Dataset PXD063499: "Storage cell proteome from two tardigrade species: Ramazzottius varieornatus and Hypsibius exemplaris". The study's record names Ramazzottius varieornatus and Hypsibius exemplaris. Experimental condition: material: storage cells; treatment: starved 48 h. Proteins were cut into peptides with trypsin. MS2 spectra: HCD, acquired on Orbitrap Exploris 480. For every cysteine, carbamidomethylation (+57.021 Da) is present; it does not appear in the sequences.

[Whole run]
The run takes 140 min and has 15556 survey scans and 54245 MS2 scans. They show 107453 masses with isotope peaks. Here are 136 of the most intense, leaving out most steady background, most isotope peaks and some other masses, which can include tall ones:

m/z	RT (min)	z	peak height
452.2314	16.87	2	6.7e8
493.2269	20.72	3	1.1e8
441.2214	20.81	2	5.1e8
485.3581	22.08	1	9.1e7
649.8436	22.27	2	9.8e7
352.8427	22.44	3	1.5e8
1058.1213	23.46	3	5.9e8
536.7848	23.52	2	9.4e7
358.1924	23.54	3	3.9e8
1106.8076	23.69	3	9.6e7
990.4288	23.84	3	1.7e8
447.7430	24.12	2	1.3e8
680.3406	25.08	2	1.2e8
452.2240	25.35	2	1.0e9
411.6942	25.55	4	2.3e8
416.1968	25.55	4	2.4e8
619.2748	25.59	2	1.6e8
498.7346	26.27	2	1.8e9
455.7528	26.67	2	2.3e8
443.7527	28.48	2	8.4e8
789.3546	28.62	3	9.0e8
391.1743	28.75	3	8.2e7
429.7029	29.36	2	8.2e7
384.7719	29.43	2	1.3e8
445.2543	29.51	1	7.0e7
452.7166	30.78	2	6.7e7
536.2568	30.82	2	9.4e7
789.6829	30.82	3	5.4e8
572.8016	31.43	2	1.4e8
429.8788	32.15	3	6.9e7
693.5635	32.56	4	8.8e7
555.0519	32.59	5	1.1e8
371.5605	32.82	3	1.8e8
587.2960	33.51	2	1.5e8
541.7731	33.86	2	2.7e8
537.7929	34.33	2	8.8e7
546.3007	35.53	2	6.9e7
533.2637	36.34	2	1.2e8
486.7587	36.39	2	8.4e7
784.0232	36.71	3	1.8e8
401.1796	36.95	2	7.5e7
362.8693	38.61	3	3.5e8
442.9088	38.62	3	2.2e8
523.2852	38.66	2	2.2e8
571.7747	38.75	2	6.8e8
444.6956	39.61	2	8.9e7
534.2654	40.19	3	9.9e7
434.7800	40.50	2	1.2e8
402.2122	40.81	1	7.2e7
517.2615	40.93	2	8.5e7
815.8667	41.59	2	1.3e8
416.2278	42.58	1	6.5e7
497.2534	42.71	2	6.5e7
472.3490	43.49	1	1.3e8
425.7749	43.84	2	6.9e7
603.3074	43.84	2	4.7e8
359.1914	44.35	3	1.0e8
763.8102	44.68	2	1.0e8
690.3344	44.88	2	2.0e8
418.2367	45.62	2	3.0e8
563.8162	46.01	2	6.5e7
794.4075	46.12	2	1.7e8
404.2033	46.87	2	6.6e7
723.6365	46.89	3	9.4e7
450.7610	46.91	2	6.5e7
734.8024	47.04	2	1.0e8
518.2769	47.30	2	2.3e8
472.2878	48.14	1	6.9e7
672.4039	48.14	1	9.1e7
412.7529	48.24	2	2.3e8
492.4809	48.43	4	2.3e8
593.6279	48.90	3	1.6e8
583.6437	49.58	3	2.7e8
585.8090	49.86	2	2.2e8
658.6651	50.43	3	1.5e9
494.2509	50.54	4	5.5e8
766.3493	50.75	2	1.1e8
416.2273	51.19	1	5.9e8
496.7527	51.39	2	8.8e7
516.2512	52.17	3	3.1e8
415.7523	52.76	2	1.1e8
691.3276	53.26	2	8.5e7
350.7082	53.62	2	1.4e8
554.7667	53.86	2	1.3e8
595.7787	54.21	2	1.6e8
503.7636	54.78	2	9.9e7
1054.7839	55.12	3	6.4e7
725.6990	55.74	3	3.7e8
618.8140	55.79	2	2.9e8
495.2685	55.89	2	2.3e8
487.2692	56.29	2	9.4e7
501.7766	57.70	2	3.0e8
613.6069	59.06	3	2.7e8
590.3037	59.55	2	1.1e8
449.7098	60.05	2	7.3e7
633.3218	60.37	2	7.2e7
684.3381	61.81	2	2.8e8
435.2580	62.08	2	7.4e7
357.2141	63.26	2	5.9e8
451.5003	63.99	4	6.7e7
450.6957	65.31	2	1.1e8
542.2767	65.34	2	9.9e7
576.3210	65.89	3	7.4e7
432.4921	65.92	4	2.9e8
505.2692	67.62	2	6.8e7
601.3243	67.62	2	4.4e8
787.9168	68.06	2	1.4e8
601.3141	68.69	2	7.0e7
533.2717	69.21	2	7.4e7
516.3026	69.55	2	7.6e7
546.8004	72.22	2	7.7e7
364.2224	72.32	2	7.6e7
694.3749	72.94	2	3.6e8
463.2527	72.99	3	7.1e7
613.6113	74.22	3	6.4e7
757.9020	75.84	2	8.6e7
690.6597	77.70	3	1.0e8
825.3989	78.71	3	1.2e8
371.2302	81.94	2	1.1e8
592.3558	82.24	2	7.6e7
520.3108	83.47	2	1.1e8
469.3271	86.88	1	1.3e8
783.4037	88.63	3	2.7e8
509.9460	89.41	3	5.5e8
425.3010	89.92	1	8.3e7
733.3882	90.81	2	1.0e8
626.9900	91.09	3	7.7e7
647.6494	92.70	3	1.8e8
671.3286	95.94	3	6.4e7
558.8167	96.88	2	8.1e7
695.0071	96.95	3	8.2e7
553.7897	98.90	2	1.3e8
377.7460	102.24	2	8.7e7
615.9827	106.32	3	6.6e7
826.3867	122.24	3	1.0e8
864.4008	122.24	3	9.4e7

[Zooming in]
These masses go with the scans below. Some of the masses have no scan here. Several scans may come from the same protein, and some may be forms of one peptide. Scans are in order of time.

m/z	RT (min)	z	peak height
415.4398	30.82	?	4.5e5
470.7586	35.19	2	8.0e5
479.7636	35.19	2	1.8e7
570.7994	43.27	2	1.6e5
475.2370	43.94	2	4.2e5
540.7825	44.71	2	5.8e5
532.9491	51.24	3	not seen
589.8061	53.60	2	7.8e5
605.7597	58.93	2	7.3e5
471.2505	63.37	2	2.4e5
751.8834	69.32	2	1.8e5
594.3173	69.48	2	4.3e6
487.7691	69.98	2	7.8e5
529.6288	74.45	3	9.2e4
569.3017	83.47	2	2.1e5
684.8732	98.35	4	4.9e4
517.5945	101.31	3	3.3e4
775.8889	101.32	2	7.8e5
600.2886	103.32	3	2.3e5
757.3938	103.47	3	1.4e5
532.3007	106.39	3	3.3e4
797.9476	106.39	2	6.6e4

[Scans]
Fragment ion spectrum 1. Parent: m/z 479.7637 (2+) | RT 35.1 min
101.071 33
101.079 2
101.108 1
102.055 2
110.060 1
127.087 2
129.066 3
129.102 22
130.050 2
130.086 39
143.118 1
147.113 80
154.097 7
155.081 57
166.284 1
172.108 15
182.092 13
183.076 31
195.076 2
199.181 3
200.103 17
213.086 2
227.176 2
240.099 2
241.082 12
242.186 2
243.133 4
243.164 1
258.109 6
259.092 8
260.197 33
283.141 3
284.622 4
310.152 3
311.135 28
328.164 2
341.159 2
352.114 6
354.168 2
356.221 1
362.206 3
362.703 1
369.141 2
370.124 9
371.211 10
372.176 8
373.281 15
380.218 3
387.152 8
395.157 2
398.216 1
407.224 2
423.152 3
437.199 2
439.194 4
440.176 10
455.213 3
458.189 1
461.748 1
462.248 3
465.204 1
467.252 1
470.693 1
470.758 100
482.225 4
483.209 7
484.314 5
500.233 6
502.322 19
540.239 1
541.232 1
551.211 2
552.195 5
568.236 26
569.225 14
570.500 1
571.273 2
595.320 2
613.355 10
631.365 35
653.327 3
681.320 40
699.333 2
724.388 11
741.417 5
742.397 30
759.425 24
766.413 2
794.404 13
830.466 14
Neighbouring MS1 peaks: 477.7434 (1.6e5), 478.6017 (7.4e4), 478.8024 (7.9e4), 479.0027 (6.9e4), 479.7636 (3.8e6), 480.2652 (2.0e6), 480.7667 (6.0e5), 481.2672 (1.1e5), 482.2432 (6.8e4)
Peptide: QAQEELIK
Match confidence: 0.99
Lower-ranked matches: none in contention
Fragment assignments: 147.11 (y1); 260.20 (y2); 373.28 (y3); 502.32 (y4); 631.37 (y5); 759.43 (y6); 380.22 (y6++); 830.47 (y7); 200.10 (b2); 328.16 (b3); 699.33 (b6); 129.10 (y1-H2O); 130.09 (y1-NH3); 242.19 (y2-H2O); 484.31 (y4-H2O); 613.36 (y5-H2O); 741.42 (y6-H2O); 742.40 (y6-NH3); 371.21 (y6-H2O++); 407.22 (y7-NH3++); 182.09 (b2-H2O); 183.08 (b2-NH3); 310.15 (b3-H2O); 311.14 (b3-NH3); 439.19 (b4-H2O); 440.18 (b4-NH3); 568.24 (b5-H2O); 569.23 (b5-NH3); 681.32 (b6-H2O); 794.40 (b7-H2O); 101.07 (a1); 172.11 (a2); 470.76 (prec-H2O++); 199.18 (int(LI-CO)); 227.18 (int(LI)); 240.10 (int(QE-H2O)); 241.08 (int(EE-H2O)); 243.13 (int(EL)); 258.11 (int(QE)); 259.09 (int(EE)); 354.17 (int(EEL-H2O)); 356.22 (int(ELI)); 369.14 (int(QEE-H2O)); 372.18 (int(EEL)); 387.15 (int(QEE)); 458.19 (int(AQEE)); 500.23 (int(QEEL)); 101.11 (immonium K); 102.06 (immonium E)

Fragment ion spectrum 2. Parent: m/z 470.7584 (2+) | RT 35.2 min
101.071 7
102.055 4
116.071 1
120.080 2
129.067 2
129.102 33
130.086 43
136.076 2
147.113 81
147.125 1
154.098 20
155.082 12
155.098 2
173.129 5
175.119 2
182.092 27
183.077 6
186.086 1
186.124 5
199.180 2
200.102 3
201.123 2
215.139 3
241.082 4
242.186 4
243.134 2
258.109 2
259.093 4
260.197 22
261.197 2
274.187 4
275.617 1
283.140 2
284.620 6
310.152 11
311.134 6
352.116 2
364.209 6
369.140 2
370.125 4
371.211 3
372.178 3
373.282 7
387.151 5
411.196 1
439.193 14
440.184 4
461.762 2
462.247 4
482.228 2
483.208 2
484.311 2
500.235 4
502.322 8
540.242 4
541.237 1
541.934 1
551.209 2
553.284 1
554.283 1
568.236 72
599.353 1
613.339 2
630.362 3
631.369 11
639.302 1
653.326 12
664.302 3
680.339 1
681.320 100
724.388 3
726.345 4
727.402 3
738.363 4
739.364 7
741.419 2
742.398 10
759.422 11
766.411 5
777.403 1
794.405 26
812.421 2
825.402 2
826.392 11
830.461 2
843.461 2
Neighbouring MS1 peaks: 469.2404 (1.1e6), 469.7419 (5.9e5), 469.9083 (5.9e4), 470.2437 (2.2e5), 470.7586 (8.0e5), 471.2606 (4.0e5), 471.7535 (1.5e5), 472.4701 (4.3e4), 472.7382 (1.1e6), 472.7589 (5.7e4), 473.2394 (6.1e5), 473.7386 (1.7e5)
Peptide: unknown

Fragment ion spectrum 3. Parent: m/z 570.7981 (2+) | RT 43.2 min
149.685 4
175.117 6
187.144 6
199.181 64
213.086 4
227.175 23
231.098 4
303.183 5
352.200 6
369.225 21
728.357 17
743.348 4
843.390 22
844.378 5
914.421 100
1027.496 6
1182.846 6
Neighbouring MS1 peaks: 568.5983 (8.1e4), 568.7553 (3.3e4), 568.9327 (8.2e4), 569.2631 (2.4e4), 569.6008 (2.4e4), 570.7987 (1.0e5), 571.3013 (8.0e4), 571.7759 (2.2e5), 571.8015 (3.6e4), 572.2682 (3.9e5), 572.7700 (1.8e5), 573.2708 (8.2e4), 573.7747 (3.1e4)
Peptide: LIADTEEPPR
Match confidence: 0.99
Lower-ranked matches: none in contention
Fragment assignments: 175.12 (y1); 369.23 (y3); 728.36 (y6); 843.39 (y7); 914.42 (y8); 1027.50 (y9); 227.18 (b2); 352.20 (y3-NH3); 199.18 (a2); 213.09 (int(TE-H2O)); 231.10 (int(TE))

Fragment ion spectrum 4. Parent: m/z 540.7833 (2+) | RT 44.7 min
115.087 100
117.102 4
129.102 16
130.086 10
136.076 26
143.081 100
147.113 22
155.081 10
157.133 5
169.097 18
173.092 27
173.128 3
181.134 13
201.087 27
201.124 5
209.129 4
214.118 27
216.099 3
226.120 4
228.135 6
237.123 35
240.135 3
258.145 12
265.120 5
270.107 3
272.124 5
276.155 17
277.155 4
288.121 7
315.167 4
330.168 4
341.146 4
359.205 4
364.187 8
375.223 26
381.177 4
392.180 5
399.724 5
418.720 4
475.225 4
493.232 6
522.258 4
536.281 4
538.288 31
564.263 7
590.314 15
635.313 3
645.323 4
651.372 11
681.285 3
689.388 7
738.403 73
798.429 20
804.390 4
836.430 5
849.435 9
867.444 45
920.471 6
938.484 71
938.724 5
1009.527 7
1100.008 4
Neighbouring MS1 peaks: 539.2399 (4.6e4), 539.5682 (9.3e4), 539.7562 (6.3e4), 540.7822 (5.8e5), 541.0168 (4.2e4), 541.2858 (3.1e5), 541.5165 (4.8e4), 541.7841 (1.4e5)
Peptide: AAAESLYVEK
Match confidence: 0.99
Lower-ranked matches: none in contention
Fragment assignments: 147.11 (y1); 276.16 (y2); 375.22 (y3); 538.29 (y4); 651.37 (y5); 738.40 (y6); 867.44 (y7); 938.48 (y8); 1009.53 (y9); 143.08 (b2); 214.12 (b3); 129.10 (y1-H2O); 130.09 (y1-NH3); 258.15 (y2-H2O); 849.44 (y7-H2O); 920.47 (y8-H2O); 115.09 (a2); 173.09 (int(AE-CO)); 173.13 (int(SL-CO)); 201.09 (int(AE)); 201.12 (int(SL)); 270.11 (int(AES-H2O)); 272.12 (int(AAE)); 277.16 (int(LY)); 288.12 (int(AES)); 330.17 (int(ESL)); 364.19 (int(SLY)); 392.18 (int(YVE)); 493.23 (int(ESLY)); 136.08 (immonium Y)

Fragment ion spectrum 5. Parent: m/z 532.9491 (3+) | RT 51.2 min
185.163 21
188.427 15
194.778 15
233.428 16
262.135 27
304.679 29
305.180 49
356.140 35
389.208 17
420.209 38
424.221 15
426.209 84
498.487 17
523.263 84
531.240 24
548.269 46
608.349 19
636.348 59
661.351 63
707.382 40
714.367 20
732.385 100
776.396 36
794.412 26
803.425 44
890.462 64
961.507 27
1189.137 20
Peptide: GRPDPLASAALQDGTK
Match confidence: 0.99
Lower-ranked matches: none in contention
Fragment assignments: 305.18 (y3); 420.21 (y4); 548.27 (y5); 661.35 (y6); 732.39 (y7); 803.43 (y8); 890.46 (y9); 961.51 (y10); 426.21 (b4); 523.26 (b5); 262.14 (b5++); 636.35 (b6); 707.38 (b7); 794.41 (b8); 531.24 (y5-NH3); 714.37 (y7-H2O); 776.40 (b8-H2O); 424.22 (b9-H2O++); 608.35 (a6)

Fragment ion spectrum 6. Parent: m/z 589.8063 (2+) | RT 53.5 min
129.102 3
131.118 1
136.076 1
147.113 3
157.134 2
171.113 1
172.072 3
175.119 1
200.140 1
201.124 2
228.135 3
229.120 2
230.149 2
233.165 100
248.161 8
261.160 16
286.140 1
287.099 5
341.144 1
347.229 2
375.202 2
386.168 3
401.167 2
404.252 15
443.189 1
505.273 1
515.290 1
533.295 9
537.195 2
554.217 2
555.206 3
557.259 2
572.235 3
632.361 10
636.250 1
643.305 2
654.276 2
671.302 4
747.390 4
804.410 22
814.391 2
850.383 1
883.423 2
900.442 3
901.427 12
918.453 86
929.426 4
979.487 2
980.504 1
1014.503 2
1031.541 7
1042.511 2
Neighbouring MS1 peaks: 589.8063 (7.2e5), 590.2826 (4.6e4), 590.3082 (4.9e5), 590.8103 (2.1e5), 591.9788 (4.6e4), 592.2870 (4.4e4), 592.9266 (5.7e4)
Peptide: FINGDVEGVTK
Match confidence: 0.99
Lower-ranked matches: none in contention
Fragment assignments: 147.11 (y1); 248.16 (y2); 347.23 (y3); 404.25 (y4); 533.30 (y5); 632.36 (y6); 747.39 (y7); 804.41 (y8); 918.45 (y9); 1031.54 (y10); 261.16 (b2); 375.20 (b3); 129.10 (y1-H2O); 230.15 (y2-H2O); 900.44 (y9-H2O); 901.43 (y9-NH3); 233.17 (a2); 172.07 (int(NG)); 200.14 (int(IN-CO)); 201.12 (int(VT)); 228.14 (int(IN)); 229.12 (int(VE)); 286.14 (int(VEG)); 287.10 (int(NGD)); 386.17 (int(NGDV)); 401.17 (int(GDVE))

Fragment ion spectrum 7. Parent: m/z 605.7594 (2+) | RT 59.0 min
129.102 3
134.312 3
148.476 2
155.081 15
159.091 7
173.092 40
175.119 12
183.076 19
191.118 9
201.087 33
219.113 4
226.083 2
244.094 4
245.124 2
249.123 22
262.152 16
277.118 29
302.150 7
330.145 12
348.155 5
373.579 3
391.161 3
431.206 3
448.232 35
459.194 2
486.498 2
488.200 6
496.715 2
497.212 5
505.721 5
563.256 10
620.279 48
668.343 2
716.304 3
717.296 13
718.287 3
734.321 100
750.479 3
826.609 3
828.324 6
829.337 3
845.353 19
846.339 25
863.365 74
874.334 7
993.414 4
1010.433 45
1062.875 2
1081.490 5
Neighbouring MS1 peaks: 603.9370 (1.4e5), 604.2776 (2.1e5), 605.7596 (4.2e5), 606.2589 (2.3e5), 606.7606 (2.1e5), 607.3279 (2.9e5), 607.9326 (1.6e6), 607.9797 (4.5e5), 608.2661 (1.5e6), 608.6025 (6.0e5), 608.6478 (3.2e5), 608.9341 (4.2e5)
Peptide: EAFENGDWSR
Match confidence: 0.99
Lower-ranked matches: none in contention
Fragment assignments: 175.12 (y1); 262.15 (y2); 448.23 (y3); 563.26 (y4); 620.28 (y5); 734.32 (y6); 863.37 (y7); 1010.43 (y8); 505.72 (y8++); 201.09 (b2); 348.16 (b3); 245.12 (y2-NH3); 431.21 (y3-NH3); 716.30 (y6-H2O); 717.30 (y6-NH3); 845.35 (y7-H2O); 846.34 (y7-NH3); 993.41 (y8-NH3); 496.72 (y8-H2O++); 497.21 (y8-NH3++); 183.08 (b2-H2O); 330.15 (b3-H2O); 173.09 (a2); 191.12 (int(AF-CO)); 219.11 (int(AF)); 226.08 (int(EN-H2O)); 244.09 (int(EN)); 249.12 (int(FE-CO)); 277.12 (int(FE)); 391.16 (int(FEN)); 159.09 (immonium W)

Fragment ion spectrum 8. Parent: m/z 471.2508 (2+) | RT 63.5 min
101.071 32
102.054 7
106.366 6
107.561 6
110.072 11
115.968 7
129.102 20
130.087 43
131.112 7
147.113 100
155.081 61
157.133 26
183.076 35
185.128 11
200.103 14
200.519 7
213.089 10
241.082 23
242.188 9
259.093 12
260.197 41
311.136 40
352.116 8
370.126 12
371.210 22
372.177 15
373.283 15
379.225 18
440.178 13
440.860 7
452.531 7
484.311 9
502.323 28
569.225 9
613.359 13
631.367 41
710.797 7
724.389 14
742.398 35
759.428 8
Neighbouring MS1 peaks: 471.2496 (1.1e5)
Compared with scan 1, the neutral mass is about 17.03 Da lighter. The peaks in common include that scan's y1, y2, y3, y4, y5 and y6. Moved by the same mass: that scan's b2 to 183.08, b3 to 311.14.
Peptide: [Gln->pyro-Glu]-QAQEELIK
Match confidence: 0.99
Lower-ranked matches: none in contention
Fragment assignments: 147.11 (y1); 260.20 (y2); 373.28 (y3); 502.32 (y4); 631.37 (y5); 759.43 (y6); 183.08 (b2); 311.14 (b3); 440.18 (b4); 569.23 (b5); 129.10 (y1-H2O); 130.09 (y1-NH3); 242.19 (y2-H2O); 484.31 (y4-H2O); 613.36 (y5-H2O); 742.40 (y6-NH3); 371.21 (y6-H2O++); 155.08 (a2); 200.10 (int(AQ)); 241.08 (int(EE-H2O)); 259.09 (int(EE)); 372.18 (int(EEL)); 101.07 (immonium Q); 102.05 (immonium E)

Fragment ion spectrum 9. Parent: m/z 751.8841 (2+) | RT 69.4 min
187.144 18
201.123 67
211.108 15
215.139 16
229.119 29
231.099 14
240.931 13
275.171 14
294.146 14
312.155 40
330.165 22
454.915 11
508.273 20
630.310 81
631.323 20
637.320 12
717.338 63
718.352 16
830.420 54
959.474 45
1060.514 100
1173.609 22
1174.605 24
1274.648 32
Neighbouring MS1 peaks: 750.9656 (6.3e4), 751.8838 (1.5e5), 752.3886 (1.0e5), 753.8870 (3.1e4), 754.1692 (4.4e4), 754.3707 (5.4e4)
Peptide: EVTLTELSPEEQK
Match confidence: 0.99
Lower-ranked matches: none in contention
Fragment assignments: 275.17 (y2); 630.31 (y5); 717.34 (y6); 830.42 (y7); 959.47 (y8); 1060.51 (y9); 1173.61 (y10); 1274.65 (y11); 229.12 (b2); 330.17 (b3); 211.11 (b2-H2O); 312.16 (b3-H2O); 201.12 (a2); 187.14 (int(TL-CO)); 215.14 (int(TL)); 231.10 (int(TE)); 1174.61 (y10 13C)

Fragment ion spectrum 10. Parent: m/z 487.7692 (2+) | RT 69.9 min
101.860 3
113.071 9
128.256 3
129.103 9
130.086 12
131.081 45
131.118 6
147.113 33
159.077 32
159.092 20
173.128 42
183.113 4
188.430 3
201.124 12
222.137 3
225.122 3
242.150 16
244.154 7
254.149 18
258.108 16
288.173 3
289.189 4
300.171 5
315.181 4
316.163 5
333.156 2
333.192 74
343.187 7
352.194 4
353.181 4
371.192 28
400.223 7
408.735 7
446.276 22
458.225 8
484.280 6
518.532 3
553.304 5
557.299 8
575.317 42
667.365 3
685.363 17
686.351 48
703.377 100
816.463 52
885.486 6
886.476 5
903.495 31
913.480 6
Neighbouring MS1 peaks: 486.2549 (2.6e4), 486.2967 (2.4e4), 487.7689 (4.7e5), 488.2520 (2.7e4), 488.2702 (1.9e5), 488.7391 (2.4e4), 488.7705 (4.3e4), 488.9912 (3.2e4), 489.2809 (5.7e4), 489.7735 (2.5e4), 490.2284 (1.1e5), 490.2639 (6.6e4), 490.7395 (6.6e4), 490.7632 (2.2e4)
Peptide: ASIQEIWK
Match confidence: 0.99
Lower-ranked matches: none in contention
Fragment assignments: 147.11 (y1); 333.19 (y2); 446.28 (y3); 575.32 (y4); 703.38 (y5); 352.19 (y5++); 816.46 (y6); 408.74 (y6++); 903.50 (y7); 159.08 (b2); 400.22 (b4); 129.10 (y1-H2O); 130.09 (y1-NH3); 315.18 (y2-H2O); 316.16 (y2-NH3); 685.36 (y5-H2O); 686.35 (y5-NH3); 343.19 (y5-H2O++); 885.49 (y7-H2O); 254.15 (b3-H2O); 131.08 (a2); 173.13 (int(SI-CO)); 183.11 (int(SI-H2O)); 201.12 (int(SI)); 242.15 (int(IQ)); 258.11 (int(QE)); 300.17 (int(IW)); 353.18 (int(IQE-H2O)); 371.19 (int(IQE)); 458.23 (int(SIQE)); 484.28 (int(IQEI)); 159.09 (immonium W)

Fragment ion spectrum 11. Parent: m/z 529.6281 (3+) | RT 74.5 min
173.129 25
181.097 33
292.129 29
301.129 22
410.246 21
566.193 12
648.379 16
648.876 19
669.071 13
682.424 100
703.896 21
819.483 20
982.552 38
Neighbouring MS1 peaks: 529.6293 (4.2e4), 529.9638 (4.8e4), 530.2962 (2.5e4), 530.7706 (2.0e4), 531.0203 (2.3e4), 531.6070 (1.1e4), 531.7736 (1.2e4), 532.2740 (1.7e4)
Peptide: YQSIIYHPSLLPR
Match confidence: 0.90
Lower-ranked matches: none in contention
Fragment assignments: 682.42 (y6); 819.48 (y7); 410.25 (y7++); 982.55 (y8); 648.38 (y11++); 292.13 (b2); 703.90 (y12-NH3++); 301.13 (int(YH)); 648.88 (y11++ 13C)

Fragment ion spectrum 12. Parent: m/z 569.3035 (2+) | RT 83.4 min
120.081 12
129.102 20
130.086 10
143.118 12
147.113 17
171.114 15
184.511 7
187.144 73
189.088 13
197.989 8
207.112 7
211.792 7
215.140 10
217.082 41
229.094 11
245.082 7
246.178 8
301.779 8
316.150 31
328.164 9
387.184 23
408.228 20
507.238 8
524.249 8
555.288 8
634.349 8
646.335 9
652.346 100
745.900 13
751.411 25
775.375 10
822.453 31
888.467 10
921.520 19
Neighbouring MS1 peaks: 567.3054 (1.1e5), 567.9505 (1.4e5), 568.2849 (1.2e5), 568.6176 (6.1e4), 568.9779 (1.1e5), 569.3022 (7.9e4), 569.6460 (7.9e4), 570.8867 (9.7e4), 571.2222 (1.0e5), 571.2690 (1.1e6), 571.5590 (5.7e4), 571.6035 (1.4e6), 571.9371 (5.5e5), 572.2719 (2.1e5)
Peptide: TDVAVPFGGFK
Match confidence: 0.99
Lower-ranked matches: none in contention
Fragment assignments: 147.11 (y1); 408.23 (y4); 555.29 (y5); 652.35 (y6); 751.41 (y7); 822.45 (y8); 921.52 (y9); 217.08 (b2); 316.15 (b3); 387.18 (b4); 129.10 (y1-H2O); 130.09 (y1-NH3); 189.09 (a2); 143.12 (int(VA-CO)); 171.11 (int(VA)); 120.08 (immonium F)

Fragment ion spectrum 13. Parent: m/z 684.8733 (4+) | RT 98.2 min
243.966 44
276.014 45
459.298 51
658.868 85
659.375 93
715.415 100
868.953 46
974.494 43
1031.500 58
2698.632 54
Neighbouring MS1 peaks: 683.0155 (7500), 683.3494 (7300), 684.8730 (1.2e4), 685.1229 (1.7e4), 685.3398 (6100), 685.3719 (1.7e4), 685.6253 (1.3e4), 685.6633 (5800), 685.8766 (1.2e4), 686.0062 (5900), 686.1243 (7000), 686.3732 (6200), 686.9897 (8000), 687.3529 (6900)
Peptide: DSGKPALVHQLGLLLYGNDGQTVNVK
Match confidence: 0.60
Lower-ranked matches: none in contention
Fragment assignments: 459.30 (y4); 974.49 (y9); 1031.50 (y10); 658.87 (b13++); 715.42 (b14++); 659.38 (b13++ 13C)

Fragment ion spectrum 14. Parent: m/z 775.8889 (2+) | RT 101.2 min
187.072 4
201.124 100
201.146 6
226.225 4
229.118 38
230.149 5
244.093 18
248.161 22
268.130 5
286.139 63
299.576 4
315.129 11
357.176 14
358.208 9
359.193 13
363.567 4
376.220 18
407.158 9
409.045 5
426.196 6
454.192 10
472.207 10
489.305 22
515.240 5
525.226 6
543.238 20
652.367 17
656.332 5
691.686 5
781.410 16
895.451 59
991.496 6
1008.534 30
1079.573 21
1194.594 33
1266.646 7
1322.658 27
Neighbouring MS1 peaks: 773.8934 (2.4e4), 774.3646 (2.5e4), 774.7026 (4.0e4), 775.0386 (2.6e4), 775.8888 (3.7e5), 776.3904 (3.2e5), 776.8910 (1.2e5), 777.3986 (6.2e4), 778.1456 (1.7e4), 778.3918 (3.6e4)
Peptide: DLGADAINEYLQTK
Match confidence: 0.99
Lower-ranked matches: none in contention
Fragment assignments: 248.16 (y2); 376.22 (y3); 489.31 (y4); 652.37 (y5); 781.41 (y6); 895.45 (y7); 1008.53 (y8); 1079.57 (y9); 1194.59 (y10); 1322.66 (y12); 229.12 (b2); 286.14 (b3); 357.18 (b4); 472.21 (b5); 543.24 (b6); 656.33 (b7); 230.15 (y2-H2O); 358.21 (y3-H2O); 359.19 (y3-NH3); 268.13 (b3-H2O); 454.19 (b5-H2O); 525.23 (b6-H2O); 201.12 (a2); 187.07 (int(AD)); 244.09 (int(NE)); 315.13 (int(GADA)); 407.16 (int(NEY))

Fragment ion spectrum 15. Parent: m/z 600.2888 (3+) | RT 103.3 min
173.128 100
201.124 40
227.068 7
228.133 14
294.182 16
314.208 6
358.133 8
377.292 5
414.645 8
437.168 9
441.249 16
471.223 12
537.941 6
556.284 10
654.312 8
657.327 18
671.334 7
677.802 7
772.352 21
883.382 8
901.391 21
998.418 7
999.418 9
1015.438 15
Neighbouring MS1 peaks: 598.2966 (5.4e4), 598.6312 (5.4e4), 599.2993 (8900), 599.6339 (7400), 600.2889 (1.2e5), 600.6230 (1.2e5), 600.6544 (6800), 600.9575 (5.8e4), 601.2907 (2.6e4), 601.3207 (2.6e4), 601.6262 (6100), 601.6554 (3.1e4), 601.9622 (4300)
Peptide: SILNQDLNEDTDFFK
Match confidence: 0.99
Lower-ranked matches: none in contention
Fragment assignments: 294.18 (y2); 441.25 (y3); 556.28 (y4); 657.33 (y5); 772.35 (y6); 901.39 (y7); 1015.44 (y8); 201.12 (b2); 314.21 (b3); 671.33 (b6); 883.38 (y7-H2O); 998.42 (y8-NH3); 677.80 (y11-NH3++); 654.31 (b6-NH3); 173.13 (a2); 228.13 (int(LN)); 471.22 (int(LNQD)); 999.42 (y8-NH3 13C)

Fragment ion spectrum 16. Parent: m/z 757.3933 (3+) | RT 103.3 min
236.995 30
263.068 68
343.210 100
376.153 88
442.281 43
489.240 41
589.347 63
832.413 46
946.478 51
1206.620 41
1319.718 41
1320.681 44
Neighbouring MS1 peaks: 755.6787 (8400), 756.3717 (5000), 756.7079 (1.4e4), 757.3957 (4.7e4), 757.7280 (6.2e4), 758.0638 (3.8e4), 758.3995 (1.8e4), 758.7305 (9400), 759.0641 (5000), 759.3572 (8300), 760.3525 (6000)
Peptide: M[Oxidation]DLIVPHELFINNEFVPAR
Match confidence: 0.99
Lower-ranked matches: none in contention
Fragment assignments: 343.21 (y3); 442.28 (y4); 589.35 (y5); 946.48 (y8); 1206.62 (y10); 1319.72 (y11); 263.07 (b2); 376.15 (b3); 489.24 (b4); 832.41 (b14-H2O++)

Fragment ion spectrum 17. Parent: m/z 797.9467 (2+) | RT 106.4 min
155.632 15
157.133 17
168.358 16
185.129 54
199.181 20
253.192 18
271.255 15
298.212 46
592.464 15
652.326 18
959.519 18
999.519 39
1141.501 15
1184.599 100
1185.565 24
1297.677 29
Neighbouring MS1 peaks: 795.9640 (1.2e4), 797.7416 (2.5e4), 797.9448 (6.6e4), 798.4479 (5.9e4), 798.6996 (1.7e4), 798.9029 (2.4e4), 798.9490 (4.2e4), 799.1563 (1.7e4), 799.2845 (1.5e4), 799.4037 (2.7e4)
Peptide: IAIIGQSLFGADVYK
Match confidence: 0.90
Lower-ranked matches: none in contention
Fragment assignments: 652.33 (y6); 999.52 (y9); 1184.60 (y11); 1297.68 (y12); 185.13 (b2); 298.21 (b3); 157.13 (a2)

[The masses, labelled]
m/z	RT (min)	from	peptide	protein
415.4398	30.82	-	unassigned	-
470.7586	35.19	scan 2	unassigned	-
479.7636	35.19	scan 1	QAQEELIK	Fructose-bisphosphate aldolase (A0A1D1VR71)
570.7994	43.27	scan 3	LIADTEEPPR	10-formyltetrahydrofolate dehydrogenase (A0A1D1UW71)
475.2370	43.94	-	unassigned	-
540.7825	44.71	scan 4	AAAESLYVEK	Fructose-bisphosphate aldolase (A0A1D1VR71)
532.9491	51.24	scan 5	GRPDPLASAALQDGTK	10-formyltetrahydrofolate dehydrogenase (A0A1D1UW71)
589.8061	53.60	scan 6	FINGDVEGVTK	10-formyltetrahydrofolate dehydrogenase (A0A1D1UW71)
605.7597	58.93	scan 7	EAFENGDWSR	10-formyltetrahydrofolate dehydrogenase (A0A1D1UW71)
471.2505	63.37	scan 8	[Gln->pyro-Glu]-QAQEELIK	Fructose-bisphosphate aldolase (A0A1D1VR71)
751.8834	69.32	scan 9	EVTLTELSPEEQK	10-formyltetrahydrofolate dehydrogenase (A0A1D1UW71)
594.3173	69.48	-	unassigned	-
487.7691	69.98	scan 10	ASIQEIWK	10-formyltetrahydrofolate dehydrogenase (A0A1D1UW71)
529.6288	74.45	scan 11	YQSIIYHPSLLPR	10-formyltetrahydrofolate dehydrogenase (A0A1D1UW71)
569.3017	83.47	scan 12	TDVAVPFGGFK	10-formyltetrahydrofolate dehydrogenase (A0A1D1UW71)
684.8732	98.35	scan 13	DSGKPALVHQLGLLLYGNDGQTVNVK (uncertain)	10-formyltetrahydrofolate dehydrogenase (A0A1D1UW71), if the peptide is right
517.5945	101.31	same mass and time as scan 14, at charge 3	DLGADAINEYLQTK	10-formyltetrahydrofolate dehydrogenase (A0A1D1UW71)
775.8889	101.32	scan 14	DLGADAINEYLQTK	10-formyltetrahydrofolate dehydrogenase (A0A1D1UW71)
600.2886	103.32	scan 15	SILNQDLNEDTDFFK	10-formyltetrahydrofolate dehydrogenase (A0A1D1UW71)
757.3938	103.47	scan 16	M[Oxidation]DLIVPHELFINNEFVPAR	10-formyltetrahydrofolate dehydrogenase (A0A1D1UW71)
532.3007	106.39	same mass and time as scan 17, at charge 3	IAIIGQSLFGADVYK	10-formyltetrahydrofolate dehydrogenase (A0A1D1UW71)
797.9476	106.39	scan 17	IAIIGQSLFGADVYK	10-formyltetrahydrofolate dehydrogenase (A0A1D1UW71)

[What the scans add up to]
- Scans 1, 4 and 8: 2 peptides of Fructose-bisphosphate aldolase (RvY_13880, A0A1D1VR71). These scans cover residues 336-343 and 365-374 of its 377 residues.
- Scans 3, 5, 6, 7, 9, 10, 11, 12, 14, 15, 16 and 17: 12 peptides of 10-formyltetrahydrofolate dehydrogenase (RvY_05615-1, A0A1D1UW71). These scans cover residues 3-17, 38-53, 101-113, 183-192, 312-324, 327-349, 414-432, 468-477, 813-823, 864-874 and 881-894 of its 900 residues. Scan 13 may belong here too.